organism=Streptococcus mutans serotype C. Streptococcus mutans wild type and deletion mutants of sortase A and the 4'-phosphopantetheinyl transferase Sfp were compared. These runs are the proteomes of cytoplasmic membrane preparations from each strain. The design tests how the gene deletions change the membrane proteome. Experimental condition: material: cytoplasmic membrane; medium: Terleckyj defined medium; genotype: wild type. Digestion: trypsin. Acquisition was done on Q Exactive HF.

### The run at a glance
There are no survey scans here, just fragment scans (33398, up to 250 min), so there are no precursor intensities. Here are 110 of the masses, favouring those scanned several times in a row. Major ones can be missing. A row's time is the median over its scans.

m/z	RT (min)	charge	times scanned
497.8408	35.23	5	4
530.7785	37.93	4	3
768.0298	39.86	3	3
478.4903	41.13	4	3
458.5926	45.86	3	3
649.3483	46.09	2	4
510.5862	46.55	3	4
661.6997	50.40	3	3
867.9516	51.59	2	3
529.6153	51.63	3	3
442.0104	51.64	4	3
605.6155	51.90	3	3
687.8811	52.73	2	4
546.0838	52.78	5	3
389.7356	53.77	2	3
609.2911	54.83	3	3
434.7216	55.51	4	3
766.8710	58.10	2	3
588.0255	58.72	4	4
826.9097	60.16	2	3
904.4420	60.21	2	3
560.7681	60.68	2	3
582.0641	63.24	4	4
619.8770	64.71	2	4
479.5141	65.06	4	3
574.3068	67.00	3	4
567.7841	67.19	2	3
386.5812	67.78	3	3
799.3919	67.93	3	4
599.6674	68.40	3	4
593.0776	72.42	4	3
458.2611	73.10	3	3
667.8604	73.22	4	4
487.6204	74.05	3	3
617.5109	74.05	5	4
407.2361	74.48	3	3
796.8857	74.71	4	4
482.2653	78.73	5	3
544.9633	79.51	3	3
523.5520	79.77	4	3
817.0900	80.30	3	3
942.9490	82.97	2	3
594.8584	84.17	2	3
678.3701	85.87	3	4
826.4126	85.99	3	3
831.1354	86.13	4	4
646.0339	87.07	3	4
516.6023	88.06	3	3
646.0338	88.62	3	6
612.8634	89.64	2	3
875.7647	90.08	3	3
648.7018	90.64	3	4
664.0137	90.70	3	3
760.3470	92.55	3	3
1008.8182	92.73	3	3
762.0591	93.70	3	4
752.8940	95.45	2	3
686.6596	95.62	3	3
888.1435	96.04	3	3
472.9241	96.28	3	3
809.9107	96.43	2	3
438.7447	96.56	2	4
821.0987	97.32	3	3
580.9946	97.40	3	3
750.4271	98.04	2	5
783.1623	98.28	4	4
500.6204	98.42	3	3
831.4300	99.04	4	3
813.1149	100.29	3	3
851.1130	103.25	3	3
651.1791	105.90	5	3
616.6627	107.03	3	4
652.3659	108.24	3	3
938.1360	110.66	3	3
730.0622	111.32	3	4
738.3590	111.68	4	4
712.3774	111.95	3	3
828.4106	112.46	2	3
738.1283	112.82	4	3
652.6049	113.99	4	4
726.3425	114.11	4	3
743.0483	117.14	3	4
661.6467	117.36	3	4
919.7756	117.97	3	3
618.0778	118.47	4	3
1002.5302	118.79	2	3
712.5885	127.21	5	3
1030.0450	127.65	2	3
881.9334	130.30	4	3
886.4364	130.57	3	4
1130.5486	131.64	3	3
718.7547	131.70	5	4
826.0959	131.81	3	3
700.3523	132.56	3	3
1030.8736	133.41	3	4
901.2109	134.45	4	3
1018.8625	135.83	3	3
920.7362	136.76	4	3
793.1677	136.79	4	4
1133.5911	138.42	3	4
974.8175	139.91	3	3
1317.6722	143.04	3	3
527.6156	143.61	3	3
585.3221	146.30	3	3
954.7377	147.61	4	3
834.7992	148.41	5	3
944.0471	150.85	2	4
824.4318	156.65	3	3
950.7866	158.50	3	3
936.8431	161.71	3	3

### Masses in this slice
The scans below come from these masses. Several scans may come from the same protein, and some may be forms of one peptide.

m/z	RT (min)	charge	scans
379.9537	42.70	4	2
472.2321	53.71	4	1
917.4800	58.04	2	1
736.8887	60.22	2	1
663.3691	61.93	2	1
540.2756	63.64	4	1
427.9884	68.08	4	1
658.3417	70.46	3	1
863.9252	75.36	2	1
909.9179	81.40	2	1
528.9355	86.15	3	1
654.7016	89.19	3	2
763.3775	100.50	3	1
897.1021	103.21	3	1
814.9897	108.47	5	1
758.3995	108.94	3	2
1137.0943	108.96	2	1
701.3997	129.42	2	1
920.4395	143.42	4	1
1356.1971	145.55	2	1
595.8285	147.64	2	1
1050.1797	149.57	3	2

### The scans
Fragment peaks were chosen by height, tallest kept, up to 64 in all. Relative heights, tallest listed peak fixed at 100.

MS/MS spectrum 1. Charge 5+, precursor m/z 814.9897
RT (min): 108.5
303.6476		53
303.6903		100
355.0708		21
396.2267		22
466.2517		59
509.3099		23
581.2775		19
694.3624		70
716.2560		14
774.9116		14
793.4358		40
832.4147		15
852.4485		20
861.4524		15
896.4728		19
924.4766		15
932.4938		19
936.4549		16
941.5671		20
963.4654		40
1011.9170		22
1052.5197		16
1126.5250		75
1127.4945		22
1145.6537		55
Ion assignments: y7 at 832.4147, y8 at 963.4654, y9 at 1126.5250, y16^2+ at 1011.9170, b16^2+ at 774.9116, b19^2+ at 896.4728, b18-NH3^2+ at 852.4485
Likeliest peptide: NKIIAETGAGQHGVATATAAALFDMEC[+57.0215]TIYMGEEDVKR with an M+2 precursor - 35% / N[+0.9840]KIIAETGAGQHGVATATAAALFDMEC[+57.0215]TIYMGEEDVKR with an M+1 precursor - 20% / other - 45%
Protein: Tryptophan synthase beta chain (trpB, Q8DVF3), if the peptide is right

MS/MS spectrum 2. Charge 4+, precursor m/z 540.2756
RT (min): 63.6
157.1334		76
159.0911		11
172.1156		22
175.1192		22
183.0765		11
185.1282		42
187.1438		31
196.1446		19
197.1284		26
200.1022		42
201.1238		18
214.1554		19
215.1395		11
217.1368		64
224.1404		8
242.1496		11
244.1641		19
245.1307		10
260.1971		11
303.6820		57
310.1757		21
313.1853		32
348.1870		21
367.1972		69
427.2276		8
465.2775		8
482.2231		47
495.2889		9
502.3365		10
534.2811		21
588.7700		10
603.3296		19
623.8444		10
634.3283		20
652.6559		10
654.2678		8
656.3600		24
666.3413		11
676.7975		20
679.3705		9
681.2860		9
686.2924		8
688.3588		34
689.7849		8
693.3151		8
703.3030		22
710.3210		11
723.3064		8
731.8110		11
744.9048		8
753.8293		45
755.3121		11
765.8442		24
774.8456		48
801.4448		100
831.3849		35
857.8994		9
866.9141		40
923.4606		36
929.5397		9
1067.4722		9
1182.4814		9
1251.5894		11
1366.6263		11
Ion assignments: nothing assigned
Likeliest peptide: no reliable match

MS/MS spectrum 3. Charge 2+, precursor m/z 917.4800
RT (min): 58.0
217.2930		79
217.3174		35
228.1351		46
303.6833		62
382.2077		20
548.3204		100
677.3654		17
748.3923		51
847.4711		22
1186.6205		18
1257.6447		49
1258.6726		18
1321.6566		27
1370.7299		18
Ion assignments: y4 at 548.3204, y5 at 677.3654, y6 at 748.3923, y7 at 847.4711, y11 at 1321.6566, b2 at 228.1351, y10-CH4SO at 1186.6205, b4-H2O at 382.2077
Likeliest peptide: VQTAIAM[+15.9949]QQVAEPYIR - 90%
Protein: Uridylate kinase (pyrH, Q8DSY1)

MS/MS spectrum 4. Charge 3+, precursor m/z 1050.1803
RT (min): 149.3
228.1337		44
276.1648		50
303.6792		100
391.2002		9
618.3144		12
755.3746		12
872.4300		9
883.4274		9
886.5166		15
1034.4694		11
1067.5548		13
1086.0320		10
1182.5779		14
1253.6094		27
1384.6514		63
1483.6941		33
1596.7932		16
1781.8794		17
Ion assignments: y2 at 276.1648, y6 at 618.3144, y7 at 755.3746, y8 at 883.4274, y10 at 1067.5548, y11 at 1182.5779, y12 at 1253.6094, y13 at 1384.6514, y15 at 1596.7932, y17 at 1781.8794, b2 at 228.1337
Likeliest peptide: VQADYTGMLGTVMNALVMADALQHAGVDTR - 90%
Protein: Uridylate kinase (pyrH, Q8DSY1)

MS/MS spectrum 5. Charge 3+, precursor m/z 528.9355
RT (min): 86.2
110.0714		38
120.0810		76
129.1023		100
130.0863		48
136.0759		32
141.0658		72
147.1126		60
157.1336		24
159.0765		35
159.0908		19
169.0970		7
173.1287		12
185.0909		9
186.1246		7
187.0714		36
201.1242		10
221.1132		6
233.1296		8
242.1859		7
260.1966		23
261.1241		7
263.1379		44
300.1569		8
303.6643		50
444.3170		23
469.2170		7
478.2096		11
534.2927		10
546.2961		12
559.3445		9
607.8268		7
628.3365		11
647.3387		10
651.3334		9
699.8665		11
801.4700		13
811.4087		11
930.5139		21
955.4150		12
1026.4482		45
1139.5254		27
Ion assignments: y1 at 147.1126, y2 at 260.1966, y4 at 444.3170, y5 at 559.3445, y7 at 801.4700, y8 at 930.5139, y9^2+ at 534.2927, y10^2+ at 607.8268, y11^2+ at 651.3334, y12^2+ at 699.8665, b2 at 187.0714, b9 at 1026.4482, y1-H2O at 129.1023, y1-NH3 at 130.0863, y2-H2O at 242.1859, a2 at 159.0765, int PS at 185.0909, int LDA at 300.1569, int PSFH at 469.2170, Imm-H at 110.0714, Imm-F at 120.0810
Likeliest peptide: ADPSFHEELDALLK - 99%
Protein: Tryptophan synthase beta chain (trpB, Q8DVF3)

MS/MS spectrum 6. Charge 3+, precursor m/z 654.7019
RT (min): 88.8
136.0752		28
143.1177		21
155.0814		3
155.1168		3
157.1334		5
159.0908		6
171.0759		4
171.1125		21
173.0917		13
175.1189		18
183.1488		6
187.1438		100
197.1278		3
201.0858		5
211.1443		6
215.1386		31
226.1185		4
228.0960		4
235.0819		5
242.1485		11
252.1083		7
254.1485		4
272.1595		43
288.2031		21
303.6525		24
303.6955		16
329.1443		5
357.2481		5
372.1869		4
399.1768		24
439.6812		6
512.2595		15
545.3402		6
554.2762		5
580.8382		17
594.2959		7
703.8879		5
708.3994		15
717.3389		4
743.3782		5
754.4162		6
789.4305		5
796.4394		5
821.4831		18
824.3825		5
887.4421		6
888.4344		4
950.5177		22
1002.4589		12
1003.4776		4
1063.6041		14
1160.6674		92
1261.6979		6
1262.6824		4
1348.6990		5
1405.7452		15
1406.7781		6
Ion assignments: y1 at 175.1189, y2 at 288.2031, y4 at 545.3402, y5 at 708.3994, y6 at 821.4831, y7 at 950.5177, y8 at 1063.6041, y9 at 1160.6674, y9^2+ at 580.8382, y10 at 1261.6979, y12 at 1405.7452, y14^2+ at 789.4305, b2 at 215.1386, b3 at 272.1595, b2-H2O at 197.1278, b3-H2O at 254.1485, a2 at 187.1438, int LG-CO at 143.1177, int AT-H2O at 155.0814, int LG at 171.1125, int AT at 173.0917, int PL-CO at 183.1488, int PL at 211.1443, int GLA at 242.1485, Imm-Y at 136.0752
Likeliest peptide: TLGLATGSTPLELYKEIR - 99%
Protein: Glucosamine-6-phosphate deaminase (nagB, Q8DV70)

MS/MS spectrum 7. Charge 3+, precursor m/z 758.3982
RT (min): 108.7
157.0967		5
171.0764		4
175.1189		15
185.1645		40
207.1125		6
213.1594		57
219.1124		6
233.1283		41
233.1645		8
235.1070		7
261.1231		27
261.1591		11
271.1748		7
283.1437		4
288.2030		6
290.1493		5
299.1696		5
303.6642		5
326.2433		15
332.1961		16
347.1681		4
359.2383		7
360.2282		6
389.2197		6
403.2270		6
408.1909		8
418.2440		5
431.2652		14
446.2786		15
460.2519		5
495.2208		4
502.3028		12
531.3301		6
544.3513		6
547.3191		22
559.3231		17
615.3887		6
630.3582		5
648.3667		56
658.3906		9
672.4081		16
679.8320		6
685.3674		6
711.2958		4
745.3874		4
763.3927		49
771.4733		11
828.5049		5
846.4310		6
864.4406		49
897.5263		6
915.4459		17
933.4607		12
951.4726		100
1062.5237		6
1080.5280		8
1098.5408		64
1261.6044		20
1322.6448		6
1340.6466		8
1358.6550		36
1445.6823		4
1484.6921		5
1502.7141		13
Ion assignments: y1 at 175.1189, y2 at 288.2030, y3 at 359.2383, y5 at 547.3191, y6 at 648.3667, y7 at 763.3927, y8 at 864.4406, y9 at 951.4726, y10 at 1098.5408, y11 at 1261.6044, y12 at 1358.6550, y12^2+ at 679.8320, y13 at 1445.6823, y14 at 1502.7141, b2 at 213.1594, b3 at 326.2433, b5 at 544.3513, b6 at 615.3887, b7 at 672.4081, b8 at 771.4733, y2-NH3 at 271.1748, y6-H2O at 630.3582, y7-H2O at 745.3874, y8-H2O at 846.4310, y9-H2O at 933.4607, y10-H2O at 1080.5280, y12-H2O at 1340.6466, y14-H2O at 1484.6921, b10-H2O at 897.5263, a2 at 185.1645, int GV at 157.0967, int FS-CO at 207.1125, int FA at 219.1124, int PY-CO at 233.1283, int IF-CO at 233.1645, int FS at 235.1070, int PY at 261.1231, int IF at 261.1591, int FAA at 290.1493, int AAGV at 299.1696, int IFA at 332.1961, int FAAG at 347.1681, int VIF at 360.2282, int PYF at 408.1909, int VIFA at 431.2652, int SPYF at 495.2208, int PYFSTD at 711.2958
Likeliest peptide: IVIFAAGVGSPYFSTDTTSALR - 99%
Protein: Uridylate kinase (pyrH, Q8DSY1)

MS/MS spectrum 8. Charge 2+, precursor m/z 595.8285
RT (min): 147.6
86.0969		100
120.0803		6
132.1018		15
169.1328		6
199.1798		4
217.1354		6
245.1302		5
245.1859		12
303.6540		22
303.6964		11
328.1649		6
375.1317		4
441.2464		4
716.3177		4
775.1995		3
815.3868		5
Ion assignments: y1 at 132.1018, y2 at 245.1859, b2 at 245.1302, b7-H2O at 815.3868, a2 at 217.1354, int MEN at 375.1317, Imm-L/I at 86.0969, Imm-F at 120.0803
Likeliest peptide: LMENPFTLLI - 90%
Protein: Dihydrolipoamide acetyltransferase component of pyruvate dehydrogenase complex (IGS65_008300, A0AAX1K1P2)

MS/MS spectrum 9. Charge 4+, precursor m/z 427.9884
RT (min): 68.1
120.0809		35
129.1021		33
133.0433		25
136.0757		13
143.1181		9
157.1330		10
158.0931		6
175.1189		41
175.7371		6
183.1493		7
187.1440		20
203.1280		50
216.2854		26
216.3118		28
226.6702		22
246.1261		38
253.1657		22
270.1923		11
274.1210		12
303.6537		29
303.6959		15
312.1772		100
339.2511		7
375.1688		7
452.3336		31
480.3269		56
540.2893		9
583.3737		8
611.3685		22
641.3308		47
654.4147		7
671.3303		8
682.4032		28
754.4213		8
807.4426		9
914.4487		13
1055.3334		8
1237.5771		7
Ion assignments: y1 at 175.1189, y2 at 312.1772, y4 at 540.2893, y5 at 641.3308, y6 at 754.4213, y7 at 914.4487, b2 at 270.1923, b4 at 480.3269, b5 at 611.3685, b6 at 682.4032, y1-NH3 at 158.0931, b2-NH3 at 253.1657, a3 at 339.2511, a4 at 452.3336, a5 at 583.3737, a6 at 654.4147, int LC[+57.0215]-CO at 246.1261, int LC[+57.0215] at 274.1210, int C[+57.0215]LT at 375.1688, Imm-C(cam) at 133.0433
Likeliest peptide: IRPIMALC[+57.0215]LTIDHR - 99%
Protein: Dihydrolipoamide acetyltransferase component of pyruvate dehydrogenase complex (IGS65_008300, A0AAX1K1P2)

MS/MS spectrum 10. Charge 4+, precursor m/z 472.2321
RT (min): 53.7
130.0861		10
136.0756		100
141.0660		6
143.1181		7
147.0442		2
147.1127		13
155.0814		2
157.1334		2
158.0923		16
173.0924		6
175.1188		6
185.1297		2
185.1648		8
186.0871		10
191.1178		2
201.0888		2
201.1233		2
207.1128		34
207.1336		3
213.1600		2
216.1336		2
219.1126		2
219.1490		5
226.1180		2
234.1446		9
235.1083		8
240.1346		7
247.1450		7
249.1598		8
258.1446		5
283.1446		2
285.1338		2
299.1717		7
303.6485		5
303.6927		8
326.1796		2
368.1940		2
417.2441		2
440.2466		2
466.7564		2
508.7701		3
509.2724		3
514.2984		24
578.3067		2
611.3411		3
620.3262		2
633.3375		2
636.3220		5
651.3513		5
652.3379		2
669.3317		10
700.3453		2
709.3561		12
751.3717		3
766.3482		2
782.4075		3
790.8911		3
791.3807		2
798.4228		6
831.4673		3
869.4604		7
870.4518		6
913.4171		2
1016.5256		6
Ion assignments: y1 at 147.1127, y2 at 234.1446, y6 at 620.3262, y10^2+ at 578.3067, y12^2+ at 709.3561, y13^2+ at 790.8911, b2 at 235.1083, y1-NH3 at 130.0861, y2-H2O at 216.1336, y12-H2O^2+ at 700.3453, a2 at 207.1128, int LS at 201.1233, Imm-Y at 136.0756
Likeliest peptide: YAAYFDEIRHDGTLSK - 90%
Protein: 3'-5' exonuclease DinG (dinG, A0AAX1K382)
Probably mixed in: NAIVFAFHPAAQK/3 at m/z 471.93, with b2 at 186.0871, b3 at 299.1717, y4 at 417.2441, y5 at 514.2984, y7 at 798.4228, y8 at 869.4604, y9 at 1016.5256

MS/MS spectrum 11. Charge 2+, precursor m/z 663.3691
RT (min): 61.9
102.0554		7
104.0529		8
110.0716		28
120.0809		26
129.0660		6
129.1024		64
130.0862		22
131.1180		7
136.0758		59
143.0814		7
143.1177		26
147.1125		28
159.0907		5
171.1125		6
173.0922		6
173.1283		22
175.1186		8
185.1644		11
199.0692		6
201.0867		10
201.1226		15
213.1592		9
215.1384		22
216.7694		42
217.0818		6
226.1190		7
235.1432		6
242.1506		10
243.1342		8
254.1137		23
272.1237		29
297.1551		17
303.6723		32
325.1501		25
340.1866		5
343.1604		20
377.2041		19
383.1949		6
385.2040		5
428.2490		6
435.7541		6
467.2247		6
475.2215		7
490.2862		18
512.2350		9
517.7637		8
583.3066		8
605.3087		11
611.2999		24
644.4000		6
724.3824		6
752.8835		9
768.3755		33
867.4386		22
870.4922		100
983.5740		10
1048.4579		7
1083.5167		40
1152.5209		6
Ion assignments: y1 at 147.1125, y6 at 644.4000, y8 at 870.4922, y8^2+ at 435.7541, y9 at 983.5740, b2 at 201.0867, b3 at 272.1237, b4 at 343.1604, y1-H2O at 129.1024, y1-NH3 at 130.0862, b3-H2O at 254.1137, b4-H2O at 325.1501, a1 at 102.0554, a2 at 173.0922, int LPE at 340.1866, int PEGV at 383.1949, int PEGVE at 512.2350, int PEGVEV at 611.2999
Likeliest peptide: EAAALPEGVEVIK - 99%
Protein: Dihydrolipoamide acetyltransferase component of pyruvate dehydrogenase complex (IGS65_008300, A0AAX1K1P2)
Probably mixed in: AGINTVYDLTEK/2 at m/z 662.34, with b2 at 129.0660, b3 at 242.1506, y3 at 377.2041, y4 at 490.2862, y5 at 605.3087, y6 at 768.3755, y7 at 867.4386

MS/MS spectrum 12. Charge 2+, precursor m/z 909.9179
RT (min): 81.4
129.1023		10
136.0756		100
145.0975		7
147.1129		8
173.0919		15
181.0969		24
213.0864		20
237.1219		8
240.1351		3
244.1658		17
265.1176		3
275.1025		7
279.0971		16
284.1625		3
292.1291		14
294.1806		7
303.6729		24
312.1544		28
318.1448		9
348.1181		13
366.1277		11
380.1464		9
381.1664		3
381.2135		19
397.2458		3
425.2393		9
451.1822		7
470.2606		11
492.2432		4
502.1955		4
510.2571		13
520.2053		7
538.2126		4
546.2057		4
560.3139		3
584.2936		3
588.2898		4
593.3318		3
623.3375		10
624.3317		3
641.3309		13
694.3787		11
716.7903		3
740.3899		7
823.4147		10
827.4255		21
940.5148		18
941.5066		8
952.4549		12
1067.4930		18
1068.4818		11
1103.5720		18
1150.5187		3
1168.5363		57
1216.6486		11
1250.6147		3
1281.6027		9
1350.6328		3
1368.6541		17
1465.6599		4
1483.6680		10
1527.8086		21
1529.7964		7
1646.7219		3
Ion assignments: y1 at 147.1129, y2 at 294.1806, y3 at 381.2135, y4 at 510.2571, y5 at 623.3375, y6 at 694.3787, y7 at 823.4147, y8 at 952.4549, y9 at 1067.4930, y10 at 1168.5363, y11 at 1281.6027, y12 at 1368.6541, y13 at 1483.6680, y14 at 1646.7219, b2 at 173.0919, b4 at 451.1822, b5 at 538.2126, y1-H2O at 129.1023, y4-H2O at 492.2432, y10-H2O at 1150.5187, y12-H2O at 1350.6328, y13-H2O at 1465.6599, b3-H2O at 318.1448, b5-H2O at 520.2053, a2 at 145.0975, int TY-CO at 237.1219, int TY at 265.1176, int YD at 279.0971, int YDS-H2O at 348.1181, int YDS at 366.1277, int TYD at 380.1464, Imm-Y at 136.0756
Likeliest peptide: ATYDSITDEEALESFK - 99%
Protein: Tryptophan synthase beta chain (trpB, Q8DVF3)
Probably mixed in: YQPDVLYLSVGNPEPK/2 at m/z 909.97, with y2 at 244.1658, b2 at 292.1291, y4 at 470.2606, y7 at 740.3899, y8 at 827.4255, y9 at 940.5148, y10 at 1103.5720, y11 at 1216.6486, y14 at 1527.8086

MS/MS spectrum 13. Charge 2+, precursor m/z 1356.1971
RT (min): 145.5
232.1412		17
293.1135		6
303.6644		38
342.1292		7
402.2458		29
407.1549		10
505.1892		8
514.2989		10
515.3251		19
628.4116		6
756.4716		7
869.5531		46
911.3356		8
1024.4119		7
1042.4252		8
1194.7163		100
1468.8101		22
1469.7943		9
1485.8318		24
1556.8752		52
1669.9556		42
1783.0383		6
Ion assignments: y2 at 232.1412, y4 at 402.2458, y5 at 515.3251, y6 at 628.4116, y7 at 756.4716, y8 at 869.5531, y11 at 1194.7163, y13 at 1485.8318, y14 at 1556.8752, y15 at 1669.9556, y16 at 1783.0383, b8 at 1042.4252, y13-NH3 at 1468.8101, b3-H2O at 342.1292, b4-H2O at 505.1892, b7-H2O at 911.3356, b8-H2O at 1024.4119, int EY at 293.1135, int YDQ at 407.1549
Likeliest peptide: ETEYYDQILAQYPIDLQILGIGR - 99%
Protein: Glucosamine-6-phosphate deaminase (nagB, Q8DV70)

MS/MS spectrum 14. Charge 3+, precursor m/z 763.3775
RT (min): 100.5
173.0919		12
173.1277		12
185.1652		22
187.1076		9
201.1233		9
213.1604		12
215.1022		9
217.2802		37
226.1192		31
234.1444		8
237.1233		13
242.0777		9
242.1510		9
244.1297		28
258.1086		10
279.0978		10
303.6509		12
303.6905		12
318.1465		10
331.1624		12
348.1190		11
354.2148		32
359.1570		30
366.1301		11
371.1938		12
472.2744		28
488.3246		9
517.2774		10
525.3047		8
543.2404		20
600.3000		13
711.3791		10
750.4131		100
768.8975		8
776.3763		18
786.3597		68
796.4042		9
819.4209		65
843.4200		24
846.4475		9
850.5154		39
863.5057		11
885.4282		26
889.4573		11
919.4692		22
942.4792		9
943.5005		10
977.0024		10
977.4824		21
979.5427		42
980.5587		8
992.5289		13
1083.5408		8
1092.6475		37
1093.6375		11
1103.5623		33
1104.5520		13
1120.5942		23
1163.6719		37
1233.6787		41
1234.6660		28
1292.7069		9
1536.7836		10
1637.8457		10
Against scan 12, the neutral mass is about 469.29 Da heavier. The peaks in common include scan 12's b2. Shifted by that mass: that scan's y3 to 850.5154 (y7 here), y4 to 979.5427 (y8 here), y5 to 1092.6475 (y9 here), y6 to 1163.6719 (y10 here), y7 to 1292.7069 (y11 here).
Ion assignments: y4 at 488.3246, y7 at 850.5154, y8 at 979.5427, y9 at 1092.6475, y10 at 1163.6719, y11 at 1292.7069, y12^2+ at 711.3791, y13 at 1536.7836, y13^2+ at 768.8975, y14 at 1637.8457, y14^2+ at 819.4209, y16^2+ at 919.4692, y17^2+ at 977.0024, b2 at 173.0919, b3-H2O at 318.1465, int YDS-H2O at 348.1190, int YDS at 366.1301
Likeliest peptide: ATYDSITDEEALESFKLLSR - 99%
Protein: Tryptophan synthase beta chain (trpB, Q8DVF3)
Probably mixed in: KDPSTAADVFSLPHDQLGQLVDSGVIQEIPQKYSK/5 at m/z 763.00, with y2 at 234.1444, b2 at 244.1297, y4 at 525.3047, b6 at 600.3000, y6 at 750.4131, b8 at 786.3597, b9 at 885.4282, y9 at 1120.5942, y10 at 1233.6787

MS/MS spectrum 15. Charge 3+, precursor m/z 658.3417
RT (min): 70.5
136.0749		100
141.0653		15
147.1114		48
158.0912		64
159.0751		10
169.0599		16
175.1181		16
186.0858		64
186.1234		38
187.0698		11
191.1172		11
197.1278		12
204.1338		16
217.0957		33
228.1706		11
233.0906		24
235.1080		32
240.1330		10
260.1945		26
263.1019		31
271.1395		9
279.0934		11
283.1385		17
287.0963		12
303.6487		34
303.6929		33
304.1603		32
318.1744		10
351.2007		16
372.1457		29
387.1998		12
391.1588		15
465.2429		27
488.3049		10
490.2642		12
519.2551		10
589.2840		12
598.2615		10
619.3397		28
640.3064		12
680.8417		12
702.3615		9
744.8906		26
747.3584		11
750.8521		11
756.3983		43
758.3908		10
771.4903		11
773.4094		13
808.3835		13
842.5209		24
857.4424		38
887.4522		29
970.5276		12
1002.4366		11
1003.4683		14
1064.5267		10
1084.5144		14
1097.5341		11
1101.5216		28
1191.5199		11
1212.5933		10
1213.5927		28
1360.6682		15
Ion assignments: y1 at 147.1114, y2 at 260.1945, y4 at 488.3049, y5 at 619.3397, y6 at 756.3983, y7 at 857.4424, y8 at 970.5276, y10 at 1213.5927, y11 at 1360.6682, y11^2+ at 680.8417, y12^2+ at 744.8906, b2 at 186.0858, b4 at 372.1457, b9 at 1003.4683, b2-NH3 at 169.0599, a2 at 158.0912, int FNE at 391.1588
Likeliest peptide: NADAIKFNELTHMEVLK - 99%
Protein: Uridylate kinase (pyrH, Q8DSY1)

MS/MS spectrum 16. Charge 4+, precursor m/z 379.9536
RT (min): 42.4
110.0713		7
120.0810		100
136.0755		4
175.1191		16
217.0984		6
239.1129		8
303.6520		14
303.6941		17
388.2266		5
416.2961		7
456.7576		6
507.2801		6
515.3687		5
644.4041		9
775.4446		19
Ion assignments: y1 at 175.1191, y3 at 416.2961, y4 at 515.3687, y5 at 644.4041, y6 at 775.4446, y6^2+ at 388.2266, y7^2+ at 456.7576, y8^2+ at 507.2801, int TH at 239.1129, Imm-H at 110.0713, Imm-F at 120.0810
Likeliest peptide: FNELTHMEVLKR - 99%
Protein: Uridylate kinase (pyrH, Q8DSY1)

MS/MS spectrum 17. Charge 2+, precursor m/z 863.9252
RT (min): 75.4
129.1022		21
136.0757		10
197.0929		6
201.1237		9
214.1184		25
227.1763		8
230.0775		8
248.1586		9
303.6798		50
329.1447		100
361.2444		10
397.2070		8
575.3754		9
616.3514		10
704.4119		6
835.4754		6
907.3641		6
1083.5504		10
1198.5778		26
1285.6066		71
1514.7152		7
Ion assignments: y2 at 248.1586, y3 at 361.2444, y5 at 575.3754, y6 at 704.4119, y9 at 1083.5504, y10 at 1198.5778, y11 at 1285.6066, b2 at 214.1184, b3 at 329.1447, y1-H2O at 129.1022, b2-NH3 at 197.0929, int IS at 201.1237, int LL at 227.1763, int ND at 230.0775, Imm-Y at 136.0757
Likeliest peptide: VNDISDSEYETLLTK - 99%
Protein: 3'-5' exonuclease DinG (dinG, A0AAX1K382)

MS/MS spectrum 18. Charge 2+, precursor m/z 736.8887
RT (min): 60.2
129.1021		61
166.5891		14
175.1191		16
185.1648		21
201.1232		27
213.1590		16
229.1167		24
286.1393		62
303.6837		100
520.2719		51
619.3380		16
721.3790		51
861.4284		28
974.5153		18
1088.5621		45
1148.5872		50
Ion assignments: y6 at 520.2719, y7 at 619.3380, y9 at 861.4284, y10 at 974.5153, y11 at 1088.5621, b2 at 229.1167, b3 at 286.1393, y1-H2O at 129.1021, a2 at 201.1232
Likeliest peptide: DLGVNLNQVSGTGAK - 99%
Protein: Dihydrolipoamide acetyltransferase component of pyruvate dehydrogenase complex (IGS65_008300, A0AAX1K1P2)

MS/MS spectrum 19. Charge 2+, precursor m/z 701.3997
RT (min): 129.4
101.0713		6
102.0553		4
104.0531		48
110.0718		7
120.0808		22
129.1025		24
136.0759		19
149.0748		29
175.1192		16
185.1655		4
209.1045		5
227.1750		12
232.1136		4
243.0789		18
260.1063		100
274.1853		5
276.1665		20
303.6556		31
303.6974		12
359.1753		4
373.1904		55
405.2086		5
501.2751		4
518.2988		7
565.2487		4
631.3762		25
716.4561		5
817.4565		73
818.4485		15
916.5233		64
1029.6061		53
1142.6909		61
Ion assignments: y1 at 175.1192, y2 at 276.1665, y3 at 405.2086, y4 at 518.2988, y5 at 631.3762, y6 at 817.4565, y7 at 916.5233, y8 at 1029.6061, y9 at 1142.6909, b2 at 260.1063, b3 at 373.1904, b2-NH3 at 243.0789, a2 at 232.1136, int LL at 227.1750, Imm-Q at 101.0713, Imm-E at 102.0553, Imm-M at 104.0531
Likeliest peptide: MQLLVWLLETR - 99%
Protein: 3'-5' exonuclease DinG (dinG, A0AAX1K382)

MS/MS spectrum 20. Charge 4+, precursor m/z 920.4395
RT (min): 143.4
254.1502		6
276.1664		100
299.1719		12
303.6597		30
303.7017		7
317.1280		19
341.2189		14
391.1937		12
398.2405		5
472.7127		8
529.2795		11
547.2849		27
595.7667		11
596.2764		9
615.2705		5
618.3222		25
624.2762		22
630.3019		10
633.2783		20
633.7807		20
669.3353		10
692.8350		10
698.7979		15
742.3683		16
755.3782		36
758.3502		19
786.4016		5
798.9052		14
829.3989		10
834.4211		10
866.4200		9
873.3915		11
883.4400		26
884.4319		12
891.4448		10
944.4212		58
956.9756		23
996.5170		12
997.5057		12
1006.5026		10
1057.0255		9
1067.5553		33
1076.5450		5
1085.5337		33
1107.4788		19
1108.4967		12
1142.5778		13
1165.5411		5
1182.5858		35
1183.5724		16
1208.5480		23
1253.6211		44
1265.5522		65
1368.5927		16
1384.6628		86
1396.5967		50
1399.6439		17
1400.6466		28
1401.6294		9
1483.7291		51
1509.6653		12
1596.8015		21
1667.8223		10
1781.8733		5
Against scan 4, this peptide measures about 530.21 Da heavier. Recurring here: scan 4's y7, y8, y10, y11, y12, y13, y15 and y17. Shifted by that mass: that scan's b2 to 758.3502 (b7 here).
Ion assignments: y2 at 276.1664, y3 at 391.1937, y5 at 547.2849, y6 at 618.3222, y7 at 755.3782, y8 at 883.4400, y9 at 996.5170, y10 at 1067.5553, y11 at 1182.5858, y12 at 1253.6211, y13 at 1384.6628, y13^2+ at 692.8350, y14 at 1483.7291, y14^2+ at 742.3683, y15 at 1596.8015, y15^2+ at 798.9052, y16 at 1667.8223, y16^2+ at 834.4211, y17 at 1781.8733, y17^2+ at 891.4448, y18^2+ at 956.9756, y19^2+ at 1006.5026, y20^2+ at 1057.0255, y21^2+ at 1085.5337, b6 at 630.3019, b7 at 758.3502, b8 at 829.3989, b9 at 944.4212, b9^2+ at 472.7127, b10 at 1107.4788, b11 at 1208.5480, b12 at 1265.5522, b12^2+ at 633.2783, b13 at 1396.5967, b13^2+ at 698.7979, b14 at 1509.6653, y5-H2O at 529.2795, y8-NH3 at 866.4200, y11-NH3 at 1165.5411, y19-H2O^2+ at 997.5057, y21-H2O^2+ at 1076.5450, b11-H2O^2+ at 595.7667, b12-H2O^2+ at 624.2762, a13 at 1368.5927, int VQA at 299.1719, int MNA at 317.1280, int NALV at 398.2405, b12^2+ iso1 at 633.7807
Likeliest peptide: AGMDRVQADYTGMLGTVMNALVMADALQHAGVDTR - 99%
Protein: Uridylate kinase (pyrH, Q8DSY1)

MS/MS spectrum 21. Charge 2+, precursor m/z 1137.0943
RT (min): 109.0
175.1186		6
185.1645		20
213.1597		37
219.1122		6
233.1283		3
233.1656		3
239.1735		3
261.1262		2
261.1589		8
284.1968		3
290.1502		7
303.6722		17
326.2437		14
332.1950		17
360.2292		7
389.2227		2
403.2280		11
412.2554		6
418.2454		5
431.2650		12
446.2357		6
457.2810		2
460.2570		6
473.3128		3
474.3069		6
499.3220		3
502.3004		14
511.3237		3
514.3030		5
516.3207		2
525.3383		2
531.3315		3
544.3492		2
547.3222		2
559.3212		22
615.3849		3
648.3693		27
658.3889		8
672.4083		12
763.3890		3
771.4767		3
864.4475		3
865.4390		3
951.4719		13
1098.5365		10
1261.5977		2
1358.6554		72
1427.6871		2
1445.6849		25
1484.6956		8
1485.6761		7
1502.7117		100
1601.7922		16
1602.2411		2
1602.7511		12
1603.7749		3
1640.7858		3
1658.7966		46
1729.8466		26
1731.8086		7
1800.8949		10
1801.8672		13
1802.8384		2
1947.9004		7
The same neutral mass as scan 7, in a different charge state and at about the same time. Shared peaks include that scan's y7, y8, y9, y10, y11, y12, y13 and y14.
Ion assignments: y1 at 175.1186, y5 at 547.3222, y6 at 648.3693, y7 at 763.3890, y8 at 864.4475, y9 at 951.4719, y10 at 1098.5365, y11 at 1261.5977, y12 at 1358.6554, y13 at 1445.6849, y14 at 1502.7117, y15 at 1601.7922, y16 at 1658.7966, y17 at 1729.8466, y17^2+ at 865.4390, y18 at 1800.8949, b2 at 213.1597, b3 at 326.2437, b4 at 473.3128, b5 at 544.3492, b6 at 615.3849, b7 at 672.4083, b8 at 771.4767, y13-H2O at 1427.6871, y14-H2O at 1484.6956, y14-NH3 at 1485.6761, y16-H2O at 1640.7858, a2 at 185.1645, int FA at 219.1122, int IF-CO at 233.1656, int IF at 261.1589, int FAA at 290.1502, int IFA at 332.1950, int VIF at 360.2292, int VIFA at 431.2650
Likeliest peptide: IVIFAAGVGSPYFSTDTTSALR - 99%
Protein: Uridylate kinase (pyrH, Q8DSY1)

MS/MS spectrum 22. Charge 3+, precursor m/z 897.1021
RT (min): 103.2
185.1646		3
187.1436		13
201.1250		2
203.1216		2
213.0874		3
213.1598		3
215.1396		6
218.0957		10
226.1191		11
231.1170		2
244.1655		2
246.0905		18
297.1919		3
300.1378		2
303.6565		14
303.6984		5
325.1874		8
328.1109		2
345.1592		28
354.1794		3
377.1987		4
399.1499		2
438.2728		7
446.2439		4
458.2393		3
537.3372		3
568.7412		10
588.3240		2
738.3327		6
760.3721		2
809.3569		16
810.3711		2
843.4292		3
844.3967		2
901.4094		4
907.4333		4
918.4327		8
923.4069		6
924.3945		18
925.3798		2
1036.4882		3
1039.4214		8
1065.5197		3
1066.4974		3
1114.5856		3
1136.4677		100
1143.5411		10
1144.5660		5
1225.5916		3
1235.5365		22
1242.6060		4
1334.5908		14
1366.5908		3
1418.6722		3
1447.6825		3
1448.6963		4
Ion assignments: y3 at 377.1987, y6 at 738.3327, y7 at 809.3569, y8 at 924.3945, y9 at 1039.4214, y10 at 1136.4677, y10^2+ at 568.7412, y11 at 1235.5365, y12 at 1334.5908, y13 at 1447.6825, b2 at 246.0905, b3 at 345.1592, b4 at 458.2393, b9 at 918.4327, b12 at 1143.5411, b13 at 1242.6060, b9-NH3 at 901.4094, b13-NH3 at 1225.5916, a2 at 218.0957, int VI-CO at 185.1646, int IS at 201.1250, int MV-CO at 203.1216, int PD at 213.0874, int VI at 213.1598, int PAG at 226.1191, int MV at 231.1170, int PAGV at 325.1874, int PDD at 328.1109, int PDDA at 399.1499, int PAGVL at 438.2728, int PAGVLV at 537.3372, y13 iso1 at 1448.6963
Likeliest peptide: NMVISNSATPAGVLVVPDDATMEAMR - 99%
Protein: ABC transporter permease (IGS65_003195, A0AAX1K450)

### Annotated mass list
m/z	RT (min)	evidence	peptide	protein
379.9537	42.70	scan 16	FNELTHMEVLKR	pyrH
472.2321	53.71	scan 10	YAAYFDEIRHDGTLSK	dinG
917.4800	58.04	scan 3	VQTAIAM[+15.9949]QQVAEPYIR	pyrH
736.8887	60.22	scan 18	DLGVNLNQVSGTGAK	Dihydrolipoamide acetyltransferase component of pyruvate dehydrogenase complex (A0AAX1K1P2)
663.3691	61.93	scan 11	EAAALPEGVEVIK	Dihydrolipoamide acetyltransferase component of pyruvate dehydrogenase complex (A0AAX1K1P2)
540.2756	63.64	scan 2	no label	-
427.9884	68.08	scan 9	IRPIMALC[+57.0215]LTIDHR	Dihydrolipoamide acetyltransferase component of pyruvate dehydrogenase complex (A0AAX1K1P2)
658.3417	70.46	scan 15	NADAIKFNELTHMEVLK	pyrH
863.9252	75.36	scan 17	VNDISDSEYETLLTK	dinG
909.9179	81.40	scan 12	ATYDSITDEEALESFK	trpB
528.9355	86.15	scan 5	ADPSFHEELDALLK	trpB
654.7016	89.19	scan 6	TLGLATGSTPLELYKEIR	nagB
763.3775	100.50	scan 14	ATYDSITDEEALESFKLLSR	trpB
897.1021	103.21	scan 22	NMVISNSATPAGVLVVPDDATMEAMR	ABC transporter permease (A0AAX1K450)
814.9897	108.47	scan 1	NKIIAETGAGQHGVATATAAALFDMEC[+57.0215]TIYMGEEDVKR with an M+2 precursor (only a guess)	trpB, if the peptide is right
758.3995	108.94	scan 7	IVIFAAGVGSPYFSTDTTSALR	pyrH
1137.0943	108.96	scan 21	IVIFAAGVGSPYFSTDTTSALR	pyrH
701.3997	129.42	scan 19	MQLLVWLLETR	dinG
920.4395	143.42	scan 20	AGMDRVQADYTGMLGTVMNALVMADALQHAGVDTR	pyrH
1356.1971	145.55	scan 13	ETEYYDQILAQYPIDLQILGIGR	nagB
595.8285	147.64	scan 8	LMENPFTLLI	Dihydrolipoamide acetyltransferase component of pyruvate dehydrogenase complex (A0AAX1K1P2)
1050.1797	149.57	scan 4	VQADYTGMLGTVMNALVMADALQHAGVDTR	pyrH

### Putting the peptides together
- Scans 3, 4, 7, 15, 16, 20 and 21: 6 peptides of Uridylate kinase (pyrH, Q8DSY1). These scans cover residues 66-116, 128-149 and 176-193 of its 245 residues.
- Scans 5, 12 and 14: 3 peptides of Tryptophan synthase beta chain (trpB, Q8DVF3). These scans cover residues 40-53 and 327-346 of its 403 residues. Scan 1 may belong here too.
- Scans 6 and 13: 2 peptides of Glucosamine-6-phosphate deaminase (nagB, Q8DV70). These scans cover residues 30-47 and 105-127 of its 233 residues.
- Scans 8, 9, 11 and 18: 4 peptides of Dihydrolipoamide acetyltransferase component of pyruvate dehydrogenase complex (IGS65_008300, A0AAX1K1P2). These scans cover residues 133-147, 216-228, 416-429 and 446-455 of its 455 residues.
- Scans 10, 17 and 19: 3 peptides of 3'-5' exonuclease DinG (dinG, A0AAX1K382). These scans cover residues 378-388, 401-416 and 646-660 of its 842 residues.